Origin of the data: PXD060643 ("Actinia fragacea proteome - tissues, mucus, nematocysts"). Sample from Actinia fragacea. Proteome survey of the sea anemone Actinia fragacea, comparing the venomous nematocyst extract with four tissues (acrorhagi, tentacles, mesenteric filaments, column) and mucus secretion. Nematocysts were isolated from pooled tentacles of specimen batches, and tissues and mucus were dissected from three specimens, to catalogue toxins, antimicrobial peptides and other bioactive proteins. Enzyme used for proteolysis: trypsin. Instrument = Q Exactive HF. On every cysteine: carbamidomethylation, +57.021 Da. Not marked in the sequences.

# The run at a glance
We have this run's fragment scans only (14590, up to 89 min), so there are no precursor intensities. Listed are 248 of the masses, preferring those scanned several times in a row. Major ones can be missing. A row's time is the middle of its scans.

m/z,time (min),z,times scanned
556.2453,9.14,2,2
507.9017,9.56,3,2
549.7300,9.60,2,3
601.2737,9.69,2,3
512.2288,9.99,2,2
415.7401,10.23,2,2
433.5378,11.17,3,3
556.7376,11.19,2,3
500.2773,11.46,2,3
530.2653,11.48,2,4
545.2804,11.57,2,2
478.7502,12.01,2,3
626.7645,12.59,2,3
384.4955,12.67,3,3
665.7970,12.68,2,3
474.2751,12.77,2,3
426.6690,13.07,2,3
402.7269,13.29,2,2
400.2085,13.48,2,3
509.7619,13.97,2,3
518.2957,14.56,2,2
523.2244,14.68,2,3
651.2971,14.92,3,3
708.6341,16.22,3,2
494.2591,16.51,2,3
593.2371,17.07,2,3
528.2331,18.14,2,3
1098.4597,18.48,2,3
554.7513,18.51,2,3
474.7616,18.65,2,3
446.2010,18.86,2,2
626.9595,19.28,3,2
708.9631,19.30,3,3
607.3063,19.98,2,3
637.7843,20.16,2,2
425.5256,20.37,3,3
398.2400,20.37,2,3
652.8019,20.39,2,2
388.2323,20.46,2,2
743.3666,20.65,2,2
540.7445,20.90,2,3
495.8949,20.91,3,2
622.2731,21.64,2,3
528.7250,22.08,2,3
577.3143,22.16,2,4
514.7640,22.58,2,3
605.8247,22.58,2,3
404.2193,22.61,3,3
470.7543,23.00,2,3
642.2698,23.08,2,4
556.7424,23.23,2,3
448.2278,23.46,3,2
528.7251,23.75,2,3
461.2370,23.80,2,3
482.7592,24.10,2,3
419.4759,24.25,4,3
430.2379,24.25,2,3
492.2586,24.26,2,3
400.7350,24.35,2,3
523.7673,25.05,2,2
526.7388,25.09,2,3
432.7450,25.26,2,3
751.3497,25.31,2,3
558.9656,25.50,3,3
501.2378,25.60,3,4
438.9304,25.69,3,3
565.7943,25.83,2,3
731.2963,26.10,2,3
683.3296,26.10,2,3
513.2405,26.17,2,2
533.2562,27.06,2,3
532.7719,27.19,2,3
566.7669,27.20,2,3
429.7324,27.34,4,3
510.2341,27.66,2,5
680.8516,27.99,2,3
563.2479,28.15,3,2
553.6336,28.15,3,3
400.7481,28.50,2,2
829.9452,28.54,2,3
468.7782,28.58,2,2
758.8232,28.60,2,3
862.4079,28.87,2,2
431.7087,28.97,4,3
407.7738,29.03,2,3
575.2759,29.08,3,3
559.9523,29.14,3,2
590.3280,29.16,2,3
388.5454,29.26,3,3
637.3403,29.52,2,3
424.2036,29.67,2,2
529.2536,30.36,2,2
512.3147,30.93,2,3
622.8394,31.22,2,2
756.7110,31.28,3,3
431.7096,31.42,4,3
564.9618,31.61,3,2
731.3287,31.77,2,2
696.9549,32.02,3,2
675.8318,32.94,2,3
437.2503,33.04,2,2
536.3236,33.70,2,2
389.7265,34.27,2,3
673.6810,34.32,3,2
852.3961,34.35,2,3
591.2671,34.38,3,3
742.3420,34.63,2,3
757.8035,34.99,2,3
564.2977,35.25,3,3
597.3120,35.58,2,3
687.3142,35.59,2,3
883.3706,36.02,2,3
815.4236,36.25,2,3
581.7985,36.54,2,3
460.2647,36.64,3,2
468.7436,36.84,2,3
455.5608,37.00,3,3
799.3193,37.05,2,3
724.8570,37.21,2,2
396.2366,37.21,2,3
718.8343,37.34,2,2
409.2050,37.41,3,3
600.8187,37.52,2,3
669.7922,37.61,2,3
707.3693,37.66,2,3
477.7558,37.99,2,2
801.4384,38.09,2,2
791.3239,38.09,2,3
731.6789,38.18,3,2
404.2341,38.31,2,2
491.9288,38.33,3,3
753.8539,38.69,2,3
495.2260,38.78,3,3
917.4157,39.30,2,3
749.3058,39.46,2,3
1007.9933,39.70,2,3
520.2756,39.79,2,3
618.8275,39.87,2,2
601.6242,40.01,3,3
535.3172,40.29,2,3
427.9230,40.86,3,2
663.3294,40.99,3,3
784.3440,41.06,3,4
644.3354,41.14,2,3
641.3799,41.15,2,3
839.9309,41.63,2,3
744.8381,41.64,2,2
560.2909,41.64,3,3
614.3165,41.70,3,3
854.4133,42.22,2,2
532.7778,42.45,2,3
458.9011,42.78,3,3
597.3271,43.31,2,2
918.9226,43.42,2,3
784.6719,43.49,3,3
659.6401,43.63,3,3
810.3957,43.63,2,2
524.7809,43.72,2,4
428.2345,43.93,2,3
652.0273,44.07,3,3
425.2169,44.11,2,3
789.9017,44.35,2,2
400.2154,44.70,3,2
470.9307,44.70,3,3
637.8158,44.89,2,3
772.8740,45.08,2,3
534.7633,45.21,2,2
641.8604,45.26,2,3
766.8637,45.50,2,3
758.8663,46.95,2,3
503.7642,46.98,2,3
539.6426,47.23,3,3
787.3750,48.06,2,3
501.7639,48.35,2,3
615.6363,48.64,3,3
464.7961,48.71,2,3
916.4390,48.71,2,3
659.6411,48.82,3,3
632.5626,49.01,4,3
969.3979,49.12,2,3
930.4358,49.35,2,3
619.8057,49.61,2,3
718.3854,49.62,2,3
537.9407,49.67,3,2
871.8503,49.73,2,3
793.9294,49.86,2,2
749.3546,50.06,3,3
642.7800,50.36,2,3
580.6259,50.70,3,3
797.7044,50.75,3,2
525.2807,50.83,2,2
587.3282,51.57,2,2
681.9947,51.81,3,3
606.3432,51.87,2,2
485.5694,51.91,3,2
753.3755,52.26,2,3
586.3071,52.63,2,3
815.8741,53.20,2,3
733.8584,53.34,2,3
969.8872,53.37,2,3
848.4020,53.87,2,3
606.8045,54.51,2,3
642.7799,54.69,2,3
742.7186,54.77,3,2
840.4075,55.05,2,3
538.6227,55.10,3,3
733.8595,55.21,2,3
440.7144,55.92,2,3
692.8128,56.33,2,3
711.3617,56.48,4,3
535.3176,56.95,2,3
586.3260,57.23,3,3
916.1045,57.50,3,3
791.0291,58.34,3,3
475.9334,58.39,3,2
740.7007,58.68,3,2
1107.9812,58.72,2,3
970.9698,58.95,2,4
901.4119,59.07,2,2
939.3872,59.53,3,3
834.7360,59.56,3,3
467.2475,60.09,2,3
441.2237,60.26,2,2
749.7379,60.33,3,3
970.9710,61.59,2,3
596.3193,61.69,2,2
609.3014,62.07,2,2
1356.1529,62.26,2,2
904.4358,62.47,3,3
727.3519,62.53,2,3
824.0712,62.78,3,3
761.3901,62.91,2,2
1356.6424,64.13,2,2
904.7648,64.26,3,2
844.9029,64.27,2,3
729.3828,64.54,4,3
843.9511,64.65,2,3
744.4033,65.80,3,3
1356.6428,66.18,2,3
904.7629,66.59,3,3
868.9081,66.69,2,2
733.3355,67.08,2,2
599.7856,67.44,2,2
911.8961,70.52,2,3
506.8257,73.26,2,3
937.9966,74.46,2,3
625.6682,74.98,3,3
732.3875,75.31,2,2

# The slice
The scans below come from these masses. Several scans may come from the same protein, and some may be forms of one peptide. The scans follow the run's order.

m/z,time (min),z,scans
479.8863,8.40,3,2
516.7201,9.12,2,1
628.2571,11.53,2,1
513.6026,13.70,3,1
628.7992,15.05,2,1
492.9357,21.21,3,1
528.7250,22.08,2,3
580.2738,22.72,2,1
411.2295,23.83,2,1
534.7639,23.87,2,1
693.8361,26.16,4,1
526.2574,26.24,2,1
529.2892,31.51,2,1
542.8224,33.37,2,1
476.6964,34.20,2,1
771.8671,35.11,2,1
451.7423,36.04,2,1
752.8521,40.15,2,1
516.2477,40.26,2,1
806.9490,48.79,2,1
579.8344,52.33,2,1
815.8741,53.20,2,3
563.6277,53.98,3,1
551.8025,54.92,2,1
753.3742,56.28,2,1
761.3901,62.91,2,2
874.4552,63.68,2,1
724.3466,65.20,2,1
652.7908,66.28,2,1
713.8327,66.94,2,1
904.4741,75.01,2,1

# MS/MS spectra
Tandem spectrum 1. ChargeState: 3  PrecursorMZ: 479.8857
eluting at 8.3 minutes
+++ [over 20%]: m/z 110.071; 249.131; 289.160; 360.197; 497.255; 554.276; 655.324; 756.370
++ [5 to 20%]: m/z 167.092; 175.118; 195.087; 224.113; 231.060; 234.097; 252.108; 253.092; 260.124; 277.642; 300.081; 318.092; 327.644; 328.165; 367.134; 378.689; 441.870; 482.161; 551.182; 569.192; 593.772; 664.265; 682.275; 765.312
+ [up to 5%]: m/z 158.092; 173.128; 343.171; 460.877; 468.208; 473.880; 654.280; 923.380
Rank 1: GGHDDSLTTGHAGGR
Confidence: confident, 99%
Assigned peaks:
ion	m/z
y1	175.118
y3	289.160
y4	360.197
y5	497.255
y5²⁺	249.131
y6	554.276
y6²⁺	277.642
y7	655.324
y7²⁺	328.165
y8	756.370
y8²⁺	378.689
y12²⁺	593.772
y13³⁺	441.870
y14³⁺	460.877
b3	252.108
b4	367.134
b5	482.161
b6	569.192
b7	682.275
y1-NH3	158.092
y4-NH3	343.171
b3-H2O	234.097
b6-H2O	551.182
b7-H2O	664.265
b8-H2O	765.312
b10-H2O	923.380
a3	224.113
a7	654.280
parent-H2O³⁺	473.880
int. GH-CO	167.092
int. GH	195.087
int. DD	231.060
int. HD	253.092
int. TTG	260.124
int. DDS-H2O	300.081
int. DDS	318.092
immonium H	110.071

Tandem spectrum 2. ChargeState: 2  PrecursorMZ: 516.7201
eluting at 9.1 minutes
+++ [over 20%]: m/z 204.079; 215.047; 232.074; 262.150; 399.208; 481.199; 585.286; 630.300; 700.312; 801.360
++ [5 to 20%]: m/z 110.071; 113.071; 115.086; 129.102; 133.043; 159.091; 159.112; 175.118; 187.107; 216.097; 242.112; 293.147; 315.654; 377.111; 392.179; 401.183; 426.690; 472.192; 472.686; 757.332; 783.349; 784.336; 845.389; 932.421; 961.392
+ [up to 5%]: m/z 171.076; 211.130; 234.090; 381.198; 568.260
Rank 1: ACTDWHSR
Confidence: confident, 99%
Assigned peaks:
ion	m/z
y1	175.118
y2	262.150
y3	399.208
y4	585.286
y4²⁺	293.147
y5	700.312
y6	801.360
y6²⁺	401.183
y7	961.392
y7²⁺	481.199
b2	232.074
y3-H2O	381.198
y4-NH3	568.260
y6-H2O	783.349
y6-NH3	784.336
y6-H2O²⁺	392.179
y7-H2O²⁺	472.192
y7-NH3²⁺	472.686
a2	204.079
int. CTD	377.111
immonium H	110.071
immonium C(cam)	133.043
immonium W	159.091

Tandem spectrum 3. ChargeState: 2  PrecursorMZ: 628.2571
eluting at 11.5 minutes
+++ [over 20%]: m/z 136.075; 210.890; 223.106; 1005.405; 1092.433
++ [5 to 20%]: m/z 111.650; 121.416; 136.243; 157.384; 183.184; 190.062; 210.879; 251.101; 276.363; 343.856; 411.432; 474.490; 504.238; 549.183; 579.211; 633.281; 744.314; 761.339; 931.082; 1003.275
Rank 1: YSDEQEEEAR
Confidence: confident, 99%
Assigned peaks:
ion	m/z
y4	504.238
y5	633.281
y6	761.339
y8	1005.405
y9	1092.433
b2	251.101
y6-NH3	744.314
a2	223.106
immonium Y	136.075

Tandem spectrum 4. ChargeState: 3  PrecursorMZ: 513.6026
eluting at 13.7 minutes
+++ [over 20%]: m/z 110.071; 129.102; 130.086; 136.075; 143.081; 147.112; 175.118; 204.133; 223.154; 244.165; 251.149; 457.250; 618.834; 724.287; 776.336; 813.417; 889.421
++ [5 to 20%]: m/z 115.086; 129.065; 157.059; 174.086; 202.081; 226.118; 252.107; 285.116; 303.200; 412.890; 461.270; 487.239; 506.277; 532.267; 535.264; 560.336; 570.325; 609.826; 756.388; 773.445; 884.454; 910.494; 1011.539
Rank 1: NSTPQTHNVVNTVK
Confidence: confident, 99%
Assigned peaks:
ion	m/z
y1	147.112
y4	461.270
y5	560.336
y7	773.445
y8	910.494
y9	1011.539
y9²⁺	506.277
y11²⁺	618.834
y11³⁺	412.890
b2	202.081
y1-H2O	129.102
y1-NH3	130.086
y11-H2O²⁺	609.826
b3-H2O	285.116
a2	174.086
immonium H	110.071

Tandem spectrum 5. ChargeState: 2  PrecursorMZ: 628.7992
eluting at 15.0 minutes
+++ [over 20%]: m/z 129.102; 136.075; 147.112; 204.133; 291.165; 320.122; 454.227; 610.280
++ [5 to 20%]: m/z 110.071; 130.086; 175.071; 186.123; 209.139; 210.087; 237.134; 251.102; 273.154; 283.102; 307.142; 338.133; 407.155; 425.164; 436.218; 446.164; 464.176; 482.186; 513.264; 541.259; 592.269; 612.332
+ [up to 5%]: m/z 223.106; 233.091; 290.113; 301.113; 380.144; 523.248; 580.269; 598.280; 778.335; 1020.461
Rank 1: HVEITGPTDCK
Confidence: fairly confident, 90%
Assigned peaks:
ion	m/z
y1	147.112
y2	307.142
y7	778.335
y9	1020.461
b2	237.134
y1-H2O	129.102
y1-NH3	130.086
y2-NH3	290.113
a2	209.139
immonium H	110.071

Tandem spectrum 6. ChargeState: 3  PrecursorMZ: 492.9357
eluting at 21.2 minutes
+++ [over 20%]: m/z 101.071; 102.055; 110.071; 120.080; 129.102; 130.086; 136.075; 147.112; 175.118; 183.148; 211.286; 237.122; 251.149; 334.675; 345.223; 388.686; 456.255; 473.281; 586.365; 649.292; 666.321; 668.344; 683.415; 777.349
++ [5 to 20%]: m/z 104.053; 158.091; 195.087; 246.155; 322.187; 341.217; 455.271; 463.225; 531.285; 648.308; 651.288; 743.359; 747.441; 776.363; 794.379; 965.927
Rank 1: QTLHGEQPLQVAR
Confidence: confident, 99%
Assigned peaks:
ion	m/z
y1	175.118
y2	246.155
y3	345.223
y4	473.281
y5	586.365
y6	683.415
b6	666.321
b7	794.379
y1-NH3	158.091
y4-H2O	455.271
y4-NH3	456.255
b4-NH3	463.225
b6-H2O	648.308
b6-NH3	649.292
b7-H2O	776.363
b7-NH3	777.349
b7-H2O²⁺	388.686
a1	101.071
int. HG	195.087
int. LH	251.149
int. LQV	341.217
immonium E	102.055
immonium H	110.071

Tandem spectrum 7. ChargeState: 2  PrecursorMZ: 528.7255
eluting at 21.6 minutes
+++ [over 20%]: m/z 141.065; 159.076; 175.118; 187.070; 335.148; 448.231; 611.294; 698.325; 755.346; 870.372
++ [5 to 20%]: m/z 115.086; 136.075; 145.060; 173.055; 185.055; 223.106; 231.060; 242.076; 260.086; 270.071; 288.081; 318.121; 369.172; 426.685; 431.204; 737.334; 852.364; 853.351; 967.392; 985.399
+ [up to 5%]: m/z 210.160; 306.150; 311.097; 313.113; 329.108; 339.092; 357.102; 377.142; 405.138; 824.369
Rank 1: DDAGTYVCR
Confidence: fairly confident, 90%
Assigned peaks:
ion	m/z
y1	175.118
y2	335.148
y5	698.325
y6	755.346
b2	231.060
y2-NH3	318.121
y6-H2O	737.334
y6-H2O²⁺	369.172
immonium Y	136.075

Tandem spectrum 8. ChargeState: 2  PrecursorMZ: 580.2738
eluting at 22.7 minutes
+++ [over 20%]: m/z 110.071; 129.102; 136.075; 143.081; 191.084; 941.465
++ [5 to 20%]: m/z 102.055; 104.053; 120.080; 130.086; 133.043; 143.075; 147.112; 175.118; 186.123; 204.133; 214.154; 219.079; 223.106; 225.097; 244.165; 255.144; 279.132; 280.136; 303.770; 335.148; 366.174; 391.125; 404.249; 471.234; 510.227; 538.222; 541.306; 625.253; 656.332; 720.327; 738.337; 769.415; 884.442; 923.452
Rank 1: SMGDIDHSLGK
Confidence: confident, 99%
Assigned peaks:
ion	m/z
y1	147.112
y2	204.133
y4	404.249
y5	541.306
y6	656.332
y7	769.415
y8	884.442
y9	941.465
y9²⁺	471.234
b2	219.079
b4	391.125
y1-H2O	129.102
y1-NH3	130.086
y2-H2O	186.123
y9-H2O	923.452
a2	191.084
int. HS	225.097
int. IDH	366.174
immonium M	104.053
immonium H	110.071

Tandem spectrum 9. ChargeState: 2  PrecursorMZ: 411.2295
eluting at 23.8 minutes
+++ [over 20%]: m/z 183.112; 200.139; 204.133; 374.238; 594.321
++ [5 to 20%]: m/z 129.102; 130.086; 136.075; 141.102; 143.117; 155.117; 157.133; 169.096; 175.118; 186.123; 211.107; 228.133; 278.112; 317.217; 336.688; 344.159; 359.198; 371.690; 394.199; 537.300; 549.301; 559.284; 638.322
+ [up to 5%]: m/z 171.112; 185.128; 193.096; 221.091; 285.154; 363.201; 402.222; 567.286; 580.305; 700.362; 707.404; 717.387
Rank 1: NIGNYLK
Confidence: leaning, 75%
Assigned peaks:
ion	m/z
y4	537.300
y5	594.321
y6	707.404
b2	228.133
b3	285.154
y1-H2O	129.102
y1-NH3	130.086
b2-NH3	211.107
a2	200.139
parent-H2O²⁺	402.222
int. IG-CO	143.117
int. IG	171.112
int. NY	278.112
immonium Y	136.075

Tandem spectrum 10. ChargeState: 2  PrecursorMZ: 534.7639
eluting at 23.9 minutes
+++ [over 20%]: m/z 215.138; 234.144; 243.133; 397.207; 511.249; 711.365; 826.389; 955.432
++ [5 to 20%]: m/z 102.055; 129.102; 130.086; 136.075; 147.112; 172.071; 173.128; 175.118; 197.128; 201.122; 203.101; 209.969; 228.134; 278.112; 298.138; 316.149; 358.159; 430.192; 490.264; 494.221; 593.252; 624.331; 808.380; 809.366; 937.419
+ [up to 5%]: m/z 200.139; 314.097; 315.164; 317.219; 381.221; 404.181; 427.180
Rank 1: LEDSLNYSK
Confidence: confident, 99%
Assigned peaks:
ion	m/z
y1	147.112
y2	234.144
y3	397.207
y4	511.249
y5	624.331
y6	711.365
y7	826.389
y8	955.432
b2	243.133
b3	358.159
y1-H2O	129.102
y1-NH3	130.086
y4-NH3	494.221
y7-H2O	808.380
y7-NH3	809.366
y8-H2O	937.419
b4-H2O	427.180
a2	215.138
int. SL-CO	173.128
int. LN-CO	200.139
int. SL	201.122
int. LN	228.134
int. NY	278.112
int. DSL-H2O	298.138
int. SLN	315.164
int. DSL	316.149
int. DSLN	430.192
immonium E	102.055
immonium Y	136.075

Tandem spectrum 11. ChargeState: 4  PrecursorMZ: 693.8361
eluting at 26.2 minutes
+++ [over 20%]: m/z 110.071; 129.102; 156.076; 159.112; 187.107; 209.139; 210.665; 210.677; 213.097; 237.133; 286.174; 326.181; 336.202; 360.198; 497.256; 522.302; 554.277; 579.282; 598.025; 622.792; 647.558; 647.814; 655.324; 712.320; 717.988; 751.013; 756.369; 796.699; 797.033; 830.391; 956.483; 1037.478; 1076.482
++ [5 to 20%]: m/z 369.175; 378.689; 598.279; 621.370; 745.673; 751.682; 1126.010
Relative to scan 1, the neutral mass is about 1334.68 Da heavier. Recurring here: that scan's y4, y5, y6, y7, y8 and y8²⁺.
Rank 1: SVVVHVGEDDLGKGGHDDSLTTGHAGGR
Confidence: fairly confident, 90%
Assigned peaks:
ion	m/z
y4	360.198
y5	497.256
y6	554.277
y7	655.324
y8	756.369
y8²⁺	378.689
y10	956.483
y18³⁺	579.282
y22²⁺	1076.482
y22³⁺	717.988
y23²⁺	1126.010
y23³⁺	751.013
y24³⁺	796.699
b2	187.107
b3	286.174
b5	522.302
b6	621.370
b10	1037.478
a2	159.112
int. VH-CO	209.139
int. VH	237.133
int. VVH	336.202
immonium H	110.071
y24³⁺ isotope	797.033

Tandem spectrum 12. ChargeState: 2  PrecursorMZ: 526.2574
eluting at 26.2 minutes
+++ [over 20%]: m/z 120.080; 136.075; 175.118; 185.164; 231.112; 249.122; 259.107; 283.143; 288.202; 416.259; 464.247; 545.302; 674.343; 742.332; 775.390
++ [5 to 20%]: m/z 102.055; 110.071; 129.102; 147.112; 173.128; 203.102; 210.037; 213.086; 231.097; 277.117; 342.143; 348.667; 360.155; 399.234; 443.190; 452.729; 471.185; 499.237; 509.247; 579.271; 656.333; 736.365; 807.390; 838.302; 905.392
Rank 1: none found

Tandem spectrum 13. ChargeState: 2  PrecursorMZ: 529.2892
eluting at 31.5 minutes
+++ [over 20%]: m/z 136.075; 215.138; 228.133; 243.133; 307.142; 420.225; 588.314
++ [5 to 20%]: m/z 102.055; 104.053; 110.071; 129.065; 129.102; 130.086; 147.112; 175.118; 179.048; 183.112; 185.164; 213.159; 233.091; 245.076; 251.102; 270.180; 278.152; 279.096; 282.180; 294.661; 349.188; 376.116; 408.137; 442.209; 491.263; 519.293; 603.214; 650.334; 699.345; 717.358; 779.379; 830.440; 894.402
Rank 1: AGVLEPAICK
Confidence: confident, 99%
Assigned peaks:
ion	m/z
y1	147.112
y2	307.142
y3	420.225
y4	491.263
y5	588.314
y5²⁺	294.661
y6	717.358
y7	830.440
b2	129.065
b3	228.133
y1-H2O	129.102
y1-NH3	130.086
y6-H2O	699.345
int. GVL	270.180
int. PAI	282.180
int. PAIC	442.209
immonium E	102.055
Looks chimeric with: YDEMVAAMK (2+, m/z 529.24): y2 278.152, b2 279.096, y3 349.188, b3 408.137, y5 519.293, y6 650.334, y7 779.379, y8 894.402

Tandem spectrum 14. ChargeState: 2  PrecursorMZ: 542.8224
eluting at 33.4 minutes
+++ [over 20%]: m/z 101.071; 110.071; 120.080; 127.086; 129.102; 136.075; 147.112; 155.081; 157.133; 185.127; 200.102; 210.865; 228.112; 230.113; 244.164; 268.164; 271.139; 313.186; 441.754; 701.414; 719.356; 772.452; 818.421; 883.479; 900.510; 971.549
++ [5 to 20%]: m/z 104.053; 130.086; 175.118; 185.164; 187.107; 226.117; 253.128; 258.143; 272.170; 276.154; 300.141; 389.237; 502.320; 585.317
Rank 1: LAQAAQLLEK
Confidence: confident, 99%
Assigned peaks:
ion	m/z
y1	147.112
y2	276.154
y3	389.237
y4	502.320
y6	701.414
y7	772.452
y8	900.510
y9	971.549
b2	185.127
b3	313.186
y1-H2O	129.102
y1-NH3	130.086
y2-H2O	258.143
y8-NH3	883.479
y8-H2O²⁺	441.754
a2	157.133
int. AQA	271.139
immonium Q	101.071

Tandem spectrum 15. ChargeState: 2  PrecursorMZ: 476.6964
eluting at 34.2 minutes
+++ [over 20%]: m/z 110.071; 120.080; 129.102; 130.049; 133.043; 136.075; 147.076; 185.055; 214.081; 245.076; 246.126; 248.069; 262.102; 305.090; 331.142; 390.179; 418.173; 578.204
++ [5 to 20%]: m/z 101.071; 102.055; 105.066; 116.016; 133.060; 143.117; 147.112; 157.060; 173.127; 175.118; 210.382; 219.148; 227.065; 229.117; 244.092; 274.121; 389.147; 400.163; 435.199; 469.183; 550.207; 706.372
Rank 1: SCGLCIDQ
Confidence: confident, 99%
Assigned peaks:
ion	m/z
y1	147.076
y2	262.102
b2	248.069
b3	305.090
b4	418.173
b5	578.204
y1-NH3	130.049
y2-H2O	244.092
y2-NH3	245.076
b4-H2O	400.163
a4	390.179
a5	550.207
int. ID	229.117
int. LC-CO	246.126
int. LC	274.121
int. CGL	331.142
int. CID	389.147
immonium Q	101.071
immonium C(cam)	133.043

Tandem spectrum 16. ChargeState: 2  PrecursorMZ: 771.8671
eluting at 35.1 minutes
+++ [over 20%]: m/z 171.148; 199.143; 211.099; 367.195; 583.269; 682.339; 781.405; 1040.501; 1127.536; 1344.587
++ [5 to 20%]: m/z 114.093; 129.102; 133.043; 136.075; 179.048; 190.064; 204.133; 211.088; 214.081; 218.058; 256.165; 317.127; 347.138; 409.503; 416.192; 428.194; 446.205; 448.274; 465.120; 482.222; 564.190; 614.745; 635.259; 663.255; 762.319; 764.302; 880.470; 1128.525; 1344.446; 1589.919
Rank 1: VVGCSCVVVTDYGK
Confidence: confident, 99%
Assigned peaks:
ion	m/z
y2	204.133
y3	367.195
y4	482.222
y5	583.269
y6	682.339
y7	781.405
y8	880.470
y9	1040.501
y10	1127.536
y12	1344.587
b2	199.143
b3	256.165
b4	416.192
b6	663.255
b7	762.319
y1-H2O	129.102
a2	171.148
a6	635.259
int. GC-CO	190.064
int. GC	218.058
int. VGC	317.127
int. SCV	347.138
int. SCVV	446.205
int. GCSC	465.120
immonium C(cam)	133.043
immonium Y	136.075

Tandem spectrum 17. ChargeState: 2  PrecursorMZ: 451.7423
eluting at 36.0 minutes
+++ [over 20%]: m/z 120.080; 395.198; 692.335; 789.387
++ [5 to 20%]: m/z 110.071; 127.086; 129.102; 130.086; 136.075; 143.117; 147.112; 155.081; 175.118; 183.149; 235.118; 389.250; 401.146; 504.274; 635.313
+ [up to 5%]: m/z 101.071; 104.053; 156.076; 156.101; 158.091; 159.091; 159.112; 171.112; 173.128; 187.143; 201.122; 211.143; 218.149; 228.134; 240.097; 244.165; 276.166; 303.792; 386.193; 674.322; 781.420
Rank 1: IPGMDLTR
Confidence: confident, 99%
Assigned peaks:
ion	m/z
y1	175.118
y2	276.166
y3	389.250
y4	504.274
y5	635.313
y6	692.335
y7	789.387
y7²⁺	395.198
b2	211.143
y1-NH3	158.091
y6-H2O	674.322
y7-H2O²⁺	386.193
a2	183.149
int. PG-CO	127.086
int. PG	155.081
int. PGMD	401.146
immonium M	104.053

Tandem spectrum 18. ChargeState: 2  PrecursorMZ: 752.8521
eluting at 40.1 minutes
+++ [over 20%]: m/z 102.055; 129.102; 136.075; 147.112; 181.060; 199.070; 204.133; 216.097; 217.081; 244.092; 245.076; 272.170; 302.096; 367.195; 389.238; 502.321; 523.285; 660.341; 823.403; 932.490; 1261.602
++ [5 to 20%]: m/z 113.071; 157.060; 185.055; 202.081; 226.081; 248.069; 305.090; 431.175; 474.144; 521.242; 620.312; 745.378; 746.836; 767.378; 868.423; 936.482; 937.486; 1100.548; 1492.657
Rank 1: NEDDVDESVILEK
Confidence: confident, 99%
Assigned peaks:
ion	m/z
y1	147.112
y3	389.238
y4	502.321
y8	932.490
y11	1261.602
b2	244.092
b4	474.144
y1-H2O	129.102
b2-H2O	226.081
a2	216.097
int. VDES	431.175
immonium E	102.055

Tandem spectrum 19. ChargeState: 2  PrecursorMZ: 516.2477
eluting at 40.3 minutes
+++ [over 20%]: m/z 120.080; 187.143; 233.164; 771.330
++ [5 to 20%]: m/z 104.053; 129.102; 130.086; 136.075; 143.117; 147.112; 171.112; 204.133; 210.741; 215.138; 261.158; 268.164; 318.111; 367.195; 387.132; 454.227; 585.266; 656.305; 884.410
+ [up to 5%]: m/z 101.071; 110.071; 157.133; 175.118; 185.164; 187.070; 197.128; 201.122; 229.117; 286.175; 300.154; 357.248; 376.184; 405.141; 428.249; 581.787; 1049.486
Rank 1: FLDAMSYGK
Confidence: confident, 99%
Assigned peaks:
ion	m/z
y1	147.112
y2	204.133
y3	367.195
y4	454.227
y5	585.266
y6	656.305
y7	771.330
y8	884.410
b2	261.158
b3	376.184
y1-H2O	129.102
y1-NH3	130.086
a2	233.164
int. DA	187.070
int. LD-CO	201.122
int. LD	229.117
int. LDA	300.154
int. DAM	318.111
int. DAMS	405.141
immonium M	104.053
immonium F	120.080
immonium Y	136.075

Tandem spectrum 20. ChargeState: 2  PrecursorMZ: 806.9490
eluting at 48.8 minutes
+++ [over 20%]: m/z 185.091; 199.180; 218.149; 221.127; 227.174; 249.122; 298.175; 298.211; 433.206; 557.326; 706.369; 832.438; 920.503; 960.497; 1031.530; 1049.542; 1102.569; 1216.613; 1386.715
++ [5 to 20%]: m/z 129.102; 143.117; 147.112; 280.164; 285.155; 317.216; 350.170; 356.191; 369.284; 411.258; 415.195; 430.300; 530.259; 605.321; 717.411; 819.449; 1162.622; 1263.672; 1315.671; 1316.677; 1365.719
Rank 1: unknown

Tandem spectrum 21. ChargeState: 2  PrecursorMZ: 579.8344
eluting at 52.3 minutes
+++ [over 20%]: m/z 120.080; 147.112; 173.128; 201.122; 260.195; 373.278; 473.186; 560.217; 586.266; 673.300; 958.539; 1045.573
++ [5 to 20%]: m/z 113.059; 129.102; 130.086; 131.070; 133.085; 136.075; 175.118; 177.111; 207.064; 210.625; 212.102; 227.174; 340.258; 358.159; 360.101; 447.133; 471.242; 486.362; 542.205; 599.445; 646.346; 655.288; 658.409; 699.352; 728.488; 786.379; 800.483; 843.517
Rank 1: ISDDELIIIK
Confidence: confident, 99%
Assigned peaks:
ion	m/z
y1	147.112
y2	260.195
y3	373.278
y4	486.362
y5	599.445
y6	728.488
y7	843.517
y8	958.539
y9	1045.573
b2	201.122
b5	560.217
b6	673.300
b7	786.379
y1-H2O	129.102
y1-NH3	130.086
b5-H2O	542.205
b6-H2O	655.288
a2	173.128
int. LI	227.174
int. LII	340.258
int. DEL	358.159
int. DDE	360.101
int. SDDE	447.133
int. DELI	471.242
int. DDEL	473.186

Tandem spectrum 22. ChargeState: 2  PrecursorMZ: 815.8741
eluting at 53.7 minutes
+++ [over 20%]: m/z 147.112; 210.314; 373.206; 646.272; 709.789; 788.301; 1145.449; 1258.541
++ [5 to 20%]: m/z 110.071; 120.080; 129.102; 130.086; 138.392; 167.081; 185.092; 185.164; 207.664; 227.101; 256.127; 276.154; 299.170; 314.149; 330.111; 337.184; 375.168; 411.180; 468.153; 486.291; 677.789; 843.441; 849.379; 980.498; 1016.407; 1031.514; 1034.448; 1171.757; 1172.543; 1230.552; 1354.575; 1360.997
Rank 1: (-17.03)-QMSSSFHLDEIPEK
Confidence: confident, 99%
Assigned peaks:
ion	m/z
y1	147.112
y2	276.154
y3	373.206
y4	486.291
y7	843.441
y8	980.498
b3	330.111
b7	788.301
b9	1016.407
b10	1145.449
b11	1258.541
y1-H2O	129.102
y1-NH3	130.086
int. PE	227.101
immonium H	110.071
immonium F	120.080

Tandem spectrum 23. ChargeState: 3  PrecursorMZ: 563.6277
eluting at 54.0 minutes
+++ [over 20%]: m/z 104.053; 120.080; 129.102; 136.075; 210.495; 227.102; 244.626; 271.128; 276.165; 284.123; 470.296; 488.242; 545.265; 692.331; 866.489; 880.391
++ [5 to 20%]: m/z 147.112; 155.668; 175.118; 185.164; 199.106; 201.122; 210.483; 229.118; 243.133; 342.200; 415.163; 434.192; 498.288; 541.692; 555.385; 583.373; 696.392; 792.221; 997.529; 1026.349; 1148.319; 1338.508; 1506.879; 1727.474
Rank 1: IKDLIPEGMFGPDTR
Confidence: confident, 98%
Assigned peaks:
ion	m/z
y1	175.118
y2	276.165
y4	488.242
y4²⁺	244.626
y5	545.265
y6	692.331
y8	880.391
b4	470.296
b5	583.373
b8	866.489
b9	997.529
a5	555.385
int. PE-CO	199.106
int. DL-CO	201.122
int. PE	227.102
int. DL	229.118
int. PEG	284.123
int. DLI	342.200
int. PEGM	415.163
immonium M	104.053
immonium F	120.080

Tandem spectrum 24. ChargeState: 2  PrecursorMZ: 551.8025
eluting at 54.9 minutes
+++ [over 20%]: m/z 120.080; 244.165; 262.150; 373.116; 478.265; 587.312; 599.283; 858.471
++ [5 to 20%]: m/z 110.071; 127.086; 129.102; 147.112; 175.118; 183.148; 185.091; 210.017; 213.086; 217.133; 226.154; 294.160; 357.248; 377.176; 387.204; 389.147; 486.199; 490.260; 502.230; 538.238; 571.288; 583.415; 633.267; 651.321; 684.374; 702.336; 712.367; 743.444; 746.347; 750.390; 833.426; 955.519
Rank 1: FPDCILLPK
Confidence: confident, 99%
Assigned peaks:
ion	m/z
y1	147.112
y2	244.165
y3	357.248
y5	583.415
y6	743.444
y7	858.471
y8	955.519
y8²⁺	478.265
b5	633.267
b6	746.347
y1-H2O	129.102
y2-H2O	226.154
a2	217.133
int. PD-CO	185.091
int. PD	213.086
int. PDC	373.116
int. CIL	387.204
int. DCI	389.147
int. PDCI	486.199
int. DCIL	502.230
int. PDCIL	599.283
int. PDCILL	712.367
immonium F	120.080
Looks chimeric with: VWDHLVTVDPLDSR (3+, m/z 551.29): y1 175.118, y2 262.150, y3 377.176, y4 490.260, b4 538.238, y5 587.312, b5 651.321, y6 702.336, b6 750.390

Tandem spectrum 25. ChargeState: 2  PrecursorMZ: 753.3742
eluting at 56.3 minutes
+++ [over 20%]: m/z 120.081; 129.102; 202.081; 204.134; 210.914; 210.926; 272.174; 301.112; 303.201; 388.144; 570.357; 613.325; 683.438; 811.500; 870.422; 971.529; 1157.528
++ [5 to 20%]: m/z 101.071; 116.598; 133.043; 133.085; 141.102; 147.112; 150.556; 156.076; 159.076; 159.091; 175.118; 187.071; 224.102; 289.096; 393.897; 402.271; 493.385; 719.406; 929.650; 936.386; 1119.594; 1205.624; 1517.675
Rank 1: no confident match

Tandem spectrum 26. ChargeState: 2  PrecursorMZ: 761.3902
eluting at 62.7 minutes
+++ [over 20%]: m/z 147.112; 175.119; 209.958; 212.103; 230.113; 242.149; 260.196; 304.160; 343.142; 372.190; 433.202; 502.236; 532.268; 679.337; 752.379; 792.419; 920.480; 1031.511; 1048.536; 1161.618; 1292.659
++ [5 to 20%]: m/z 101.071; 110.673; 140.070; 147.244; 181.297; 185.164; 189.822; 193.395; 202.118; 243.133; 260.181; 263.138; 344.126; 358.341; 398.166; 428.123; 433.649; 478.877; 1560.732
Rank 1: QTMLQQLFVEER
Confidence: confident, 99%
Assigned peaks:
ion	m/z
y1	175.119
y2	304.160
y3	433.202
y4	532.268
y5	679.337
y6	792.419
y7	920.480
y8	1048.536
y9	1161.618
y10	1292.659
b2	230.113
y8-NH3	1031.511
b2-H2O	212.103
b3-H2O	343.142
b3-NH3	344.126
a1	101.071
a2	202.118
parent-H2O²⁺	752.379
int. LQ	242.149

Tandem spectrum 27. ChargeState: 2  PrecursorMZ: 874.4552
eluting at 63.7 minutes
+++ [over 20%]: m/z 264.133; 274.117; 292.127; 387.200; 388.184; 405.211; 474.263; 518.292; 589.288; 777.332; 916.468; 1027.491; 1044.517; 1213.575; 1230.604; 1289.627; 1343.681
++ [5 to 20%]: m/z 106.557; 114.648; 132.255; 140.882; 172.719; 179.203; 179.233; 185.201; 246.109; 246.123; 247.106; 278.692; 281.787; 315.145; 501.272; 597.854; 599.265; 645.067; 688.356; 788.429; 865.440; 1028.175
Rank 1: QYIIWQEVVDNNVK
Confidence: confident, 99%
Assigned peaks:
ion	m/z
y4	474.263
y5	589.288
y6	688.356
y8	916.468
y9	1044.517
y10	1230.604
y11	1343.681
b2	292.127
b3	405.211
b4	518.292
y9-NH3	1027.491
y10-NH3	1213.575
b2-H2O	274.117
b3-H2O	387.200
b3-NH3	388.184
b4-NH3	501.272
a2	264.133
parent-H2O²⁺	865.440
int. WQ	315.145

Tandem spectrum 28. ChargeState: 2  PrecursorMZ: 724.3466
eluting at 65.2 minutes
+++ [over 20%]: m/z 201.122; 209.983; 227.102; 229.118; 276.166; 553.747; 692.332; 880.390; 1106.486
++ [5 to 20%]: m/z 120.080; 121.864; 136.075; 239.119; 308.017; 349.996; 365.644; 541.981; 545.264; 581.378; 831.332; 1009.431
Against scan 23, the neutral mass is about 241.18 Da lighter. Recurring here: scan 23's y2, y5, y6 and y8. Shifted by that mass: that scan's b4 to 229.118 (b2 here).
Rank 1: DLIPEGMFGPDTR
Confidence: confident, 99%
Assigned peaks:
ion	m/z
y2	276.166
y5	545.264
y6	692.332
y8	880.390
y9	1009.431
y10	1106.486
y10²⁺	553.747
b2	229.118
a2	201.122
int. PE	227.102
immonium F	120.080

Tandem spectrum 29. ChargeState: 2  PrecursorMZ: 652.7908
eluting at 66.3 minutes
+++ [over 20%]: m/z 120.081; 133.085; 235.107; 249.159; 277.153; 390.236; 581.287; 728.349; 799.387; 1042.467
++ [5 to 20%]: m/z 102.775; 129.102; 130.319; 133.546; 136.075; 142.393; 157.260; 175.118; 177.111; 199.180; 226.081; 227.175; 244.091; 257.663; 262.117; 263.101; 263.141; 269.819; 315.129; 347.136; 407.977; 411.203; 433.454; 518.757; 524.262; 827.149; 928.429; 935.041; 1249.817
Rank 1: DFNEAFGFMAR
Confidence: confident, 99%
Assigned peaks:
ion	m/z
y1	175.118
y4	524.262
y5	581.287
y6	728.349
y7	799.387
y8	928.429
y9	1042.467
b2	263.101
a2	235.107
int. NEA	315.129
immonium F	120.081

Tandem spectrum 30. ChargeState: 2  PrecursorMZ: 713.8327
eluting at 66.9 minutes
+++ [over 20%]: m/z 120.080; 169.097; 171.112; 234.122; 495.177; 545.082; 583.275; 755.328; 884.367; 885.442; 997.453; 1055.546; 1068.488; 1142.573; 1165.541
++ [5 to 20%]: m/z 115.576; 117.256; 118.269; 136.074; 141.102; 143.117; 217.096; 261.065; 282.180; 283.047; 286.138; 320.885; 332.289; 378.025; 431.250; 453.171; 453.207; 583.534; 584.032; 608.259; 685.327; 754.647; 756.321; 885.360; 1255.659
Rank 1: NFPALEFICCR
Confidence: confident, 99%
Assigned peaks:
ion	m/z
y3	495.177
y4	608.259
y5	755.328
y6	884.367
y7	997.453
y8	1068.488
y9	1165.541
y9²⁺	583.275
a2	234.122
int. PA-CO	141.102
int. PA	169.097
int. PAL	282.180
immonium F	120.080
Looks chimeric with: VALSGLTVAEYFR (2+, m/z 713.39): b2 171.112, y5 685.327, y7 885.442, y9 1055.546, y10 1142.573, y11 1255.659

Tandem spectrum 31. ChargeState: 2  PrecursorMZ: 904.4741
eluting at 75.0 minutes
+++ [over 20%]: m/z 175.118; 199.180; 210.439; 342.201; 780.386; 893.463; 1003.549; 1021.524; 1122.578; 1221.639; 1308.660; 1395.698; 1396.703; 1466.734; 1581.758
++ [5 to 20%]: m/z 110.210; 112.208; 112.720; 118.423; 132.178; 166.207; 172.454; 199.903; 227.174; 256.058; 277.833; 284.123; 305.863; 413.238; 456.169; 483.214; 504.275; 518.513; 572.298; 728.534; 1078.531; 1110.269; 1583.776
Rank 1: LLDASSVTQLFELSER
Confidence: confident, 99%
Assigned peaks:
ion	m/z
y1	175.118
y4	504.275
y6	780.386
y7	893.463
y8	1021.524
y9	1122.578
y10	1221.639
y11	1308.660
y12	1395.698
y13	1466.734
y14	1581.758
b2	227.174
b3	342.201
b4	413.238
a2	199.180
y12 isotope	1396.703

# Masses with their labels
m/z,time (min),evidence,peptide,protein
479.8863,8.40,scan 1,GGHDDSLTTGHAGGR,Superoxide dismutase [Cu-Zn] (A0A6P8IYQ1)
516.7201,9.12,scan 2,ACTDWHSR,Uncharacterized protein LOC116306328 (A0A6P8IYH9)
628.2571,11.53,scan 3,YSDEQEEEAR,Myophilin-like (A0A6P8HDH6)
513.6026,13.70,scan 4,NSTPQTHNVVNTVK,Pyruvate dehydrogenase E1 component subunit beta (A0A6P8IP33)
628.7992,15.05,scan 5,HVEITGPTDCK,Malate synthase (A0A6P8J861)
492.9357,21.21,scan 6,QTLHGEQPLQVAR,26S proteasome regulatory subunit 7 (A0A6P8HXC7)
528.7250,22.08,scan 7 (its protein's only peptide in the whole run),DDAGTYVCR,Uncharacterized protein LOC116306989 isoform X1 (A0A6P8J0H7) (rests on one peptide)
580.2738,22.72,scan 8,SMGDIDHSLGK,"Glutathione S-transferase DHAR1, mitochondrial-like (A0A6P8HYC5)"
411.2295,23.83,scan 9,NIGNYLK (uncertain),"Glutathione S-transferase DHAR1, mitochondrial-like (A0A6P8HYC5), if the peptide is right"
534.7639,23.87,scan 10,LEDSLNYSK,Leukocyte elastase inhibitor-like (A0A6P8HXD8)
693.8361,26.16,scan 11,SVVVHVGEDDLGKGGHDDSLTTGHAGGR,Superoxide dismutase [Cu-Zn] (A0A6P8IYQ1)
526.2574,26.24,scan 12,unknown,-
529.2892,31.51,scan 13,AGVLEPAICK,T-complex protein 1 subunit alpha (A0A6P8H3E5)
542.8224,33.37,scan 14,LAQAAQLLEK,Malate synthase (A0A6P8J861)
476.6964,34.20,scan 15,SCGLCIDQ,Uncharacterized protein LOC116306328 (A0A6P8IYH9)
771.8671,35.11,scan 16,VVGCSCVVVTDYGK,40S ribosomal protein S12 (A0A6P8HWH4)
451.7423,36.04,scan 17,IPGMDLTR,Uncharacterized protein LOC116306320 (A0A6P8IYH0)
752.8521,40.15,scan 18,NEDDVDESVILEK,Drebrin-like protein B (A0A6P8I2N6)
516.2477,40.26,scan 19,FLDAMSYGK,Beta-hexosaminidase (A0A6P8HD84)
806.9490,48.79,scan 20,unknown,-
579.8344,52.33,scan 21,ISDDELIIIK,T-complex protein 1 subunit alpha (A0A6P8H3E5)
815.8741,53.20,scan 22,(-17.03)-QMSSSFHLDEIPEK,Leukocyte elastase inhibitor-like (A0A6P8HXD8)
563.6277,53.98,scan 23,IKDLIPEGMFGPDTR,Leukocyte elastase inhibitor-like (A0A6P8HXD8)
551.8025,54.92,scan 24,FPDCILLPK,"Glutathione S-transferase DHAR1, mitochondrial-like (A0A6P8HYC5)"
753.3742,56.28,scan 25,unknown,-
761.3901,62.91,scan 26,QTMLQQLFVEER,Uncharacterized protein LOC116306320 (A0A6P8IYH0)
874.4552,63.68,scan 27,QYIIWQEVVDNNVK,Beta-hexosaminidase (A0A6P8HD84)
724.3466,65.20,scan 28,DLIPEGMFGPDTR,Leukocyte elastase inhibitor-like (A0A6P8HXD8)
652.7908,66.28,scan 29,DFNEAFGFMAR,4a-hydroxytetrahydrobiopterin dehydratase (A0A6P8H3V6)
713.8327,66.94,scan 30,NFPALEFICCR,Uncharacterized methyltransferase C25B8.09-like (A0A6P8J3D6)
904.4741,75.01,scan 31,LLDASSVTQLFELSER,Proteasome subunit alpha type (A0A6P8HSN0)

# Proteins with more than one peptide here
- Scans 1 and 11: 2 peptides of Superoxide dismutase [Cu-Zn] (LOC116305326, A0A6P8IYQ1, Actinia tenebrosa). These scans cover residues 115-142 of its 153 residues.
- Scans 2 and 15: 2 peptides of Uncharacterized protein LOC116306328 (LOC116306328, A0A6P8IYH9, Actinia tenebrosa). These scans cover residues 65-72 and 96-103 of its 103 residues.
- Scans 5 and 14: 2 peptides of Malate synthase (LOC116307235, A0A6P8J861, Actinia tenebrosa). These scans cover residues 150-160 and 558-567 of its 593 residues.
- Scans 8 and 24: 2 peptides of Glutathione S-transferase DHAR1, mitochondrial-like (LOC116296503, A0A6P8HYC5, Actinia tenebrosa). These scans cover residues 137-147 and 160-168 of its 236 residues. Scan 9 may belong here too.
- Scans 10, 22, 23 and 28: 4 peptides of Leukocyte elastase inhibitor-like (LOC116293968, A0A6P8HXD8, Actinia tenebrosa). These scans cover residues 91-104, 185-199 and 283-291 of its 418 residues.
- Scans 13 and 21: 2 peptides of T-complex protein 1 subunit alpha (LOC116288248, A0A6P8H3E5, Actinia tenebrosa). These scans cover residues 362-371 and 507-516 of its 559 residues.
- Scans 17 and 26: 2 peptides of Uncharacterized protein LOC116306320 (LOC116306320, A0A6P8IYH0, Actinia tenebrosa). These scans cover residues 68-79 and 430-437 of its 715 residues.
- Scans 19 and 27: 2 peptides of Beta-hexosaminidase (LOC116287940, A0A6P8HD84, Actinia tenebrosa). These scans cover residues 208-216 and 388-401 of its 547 residues.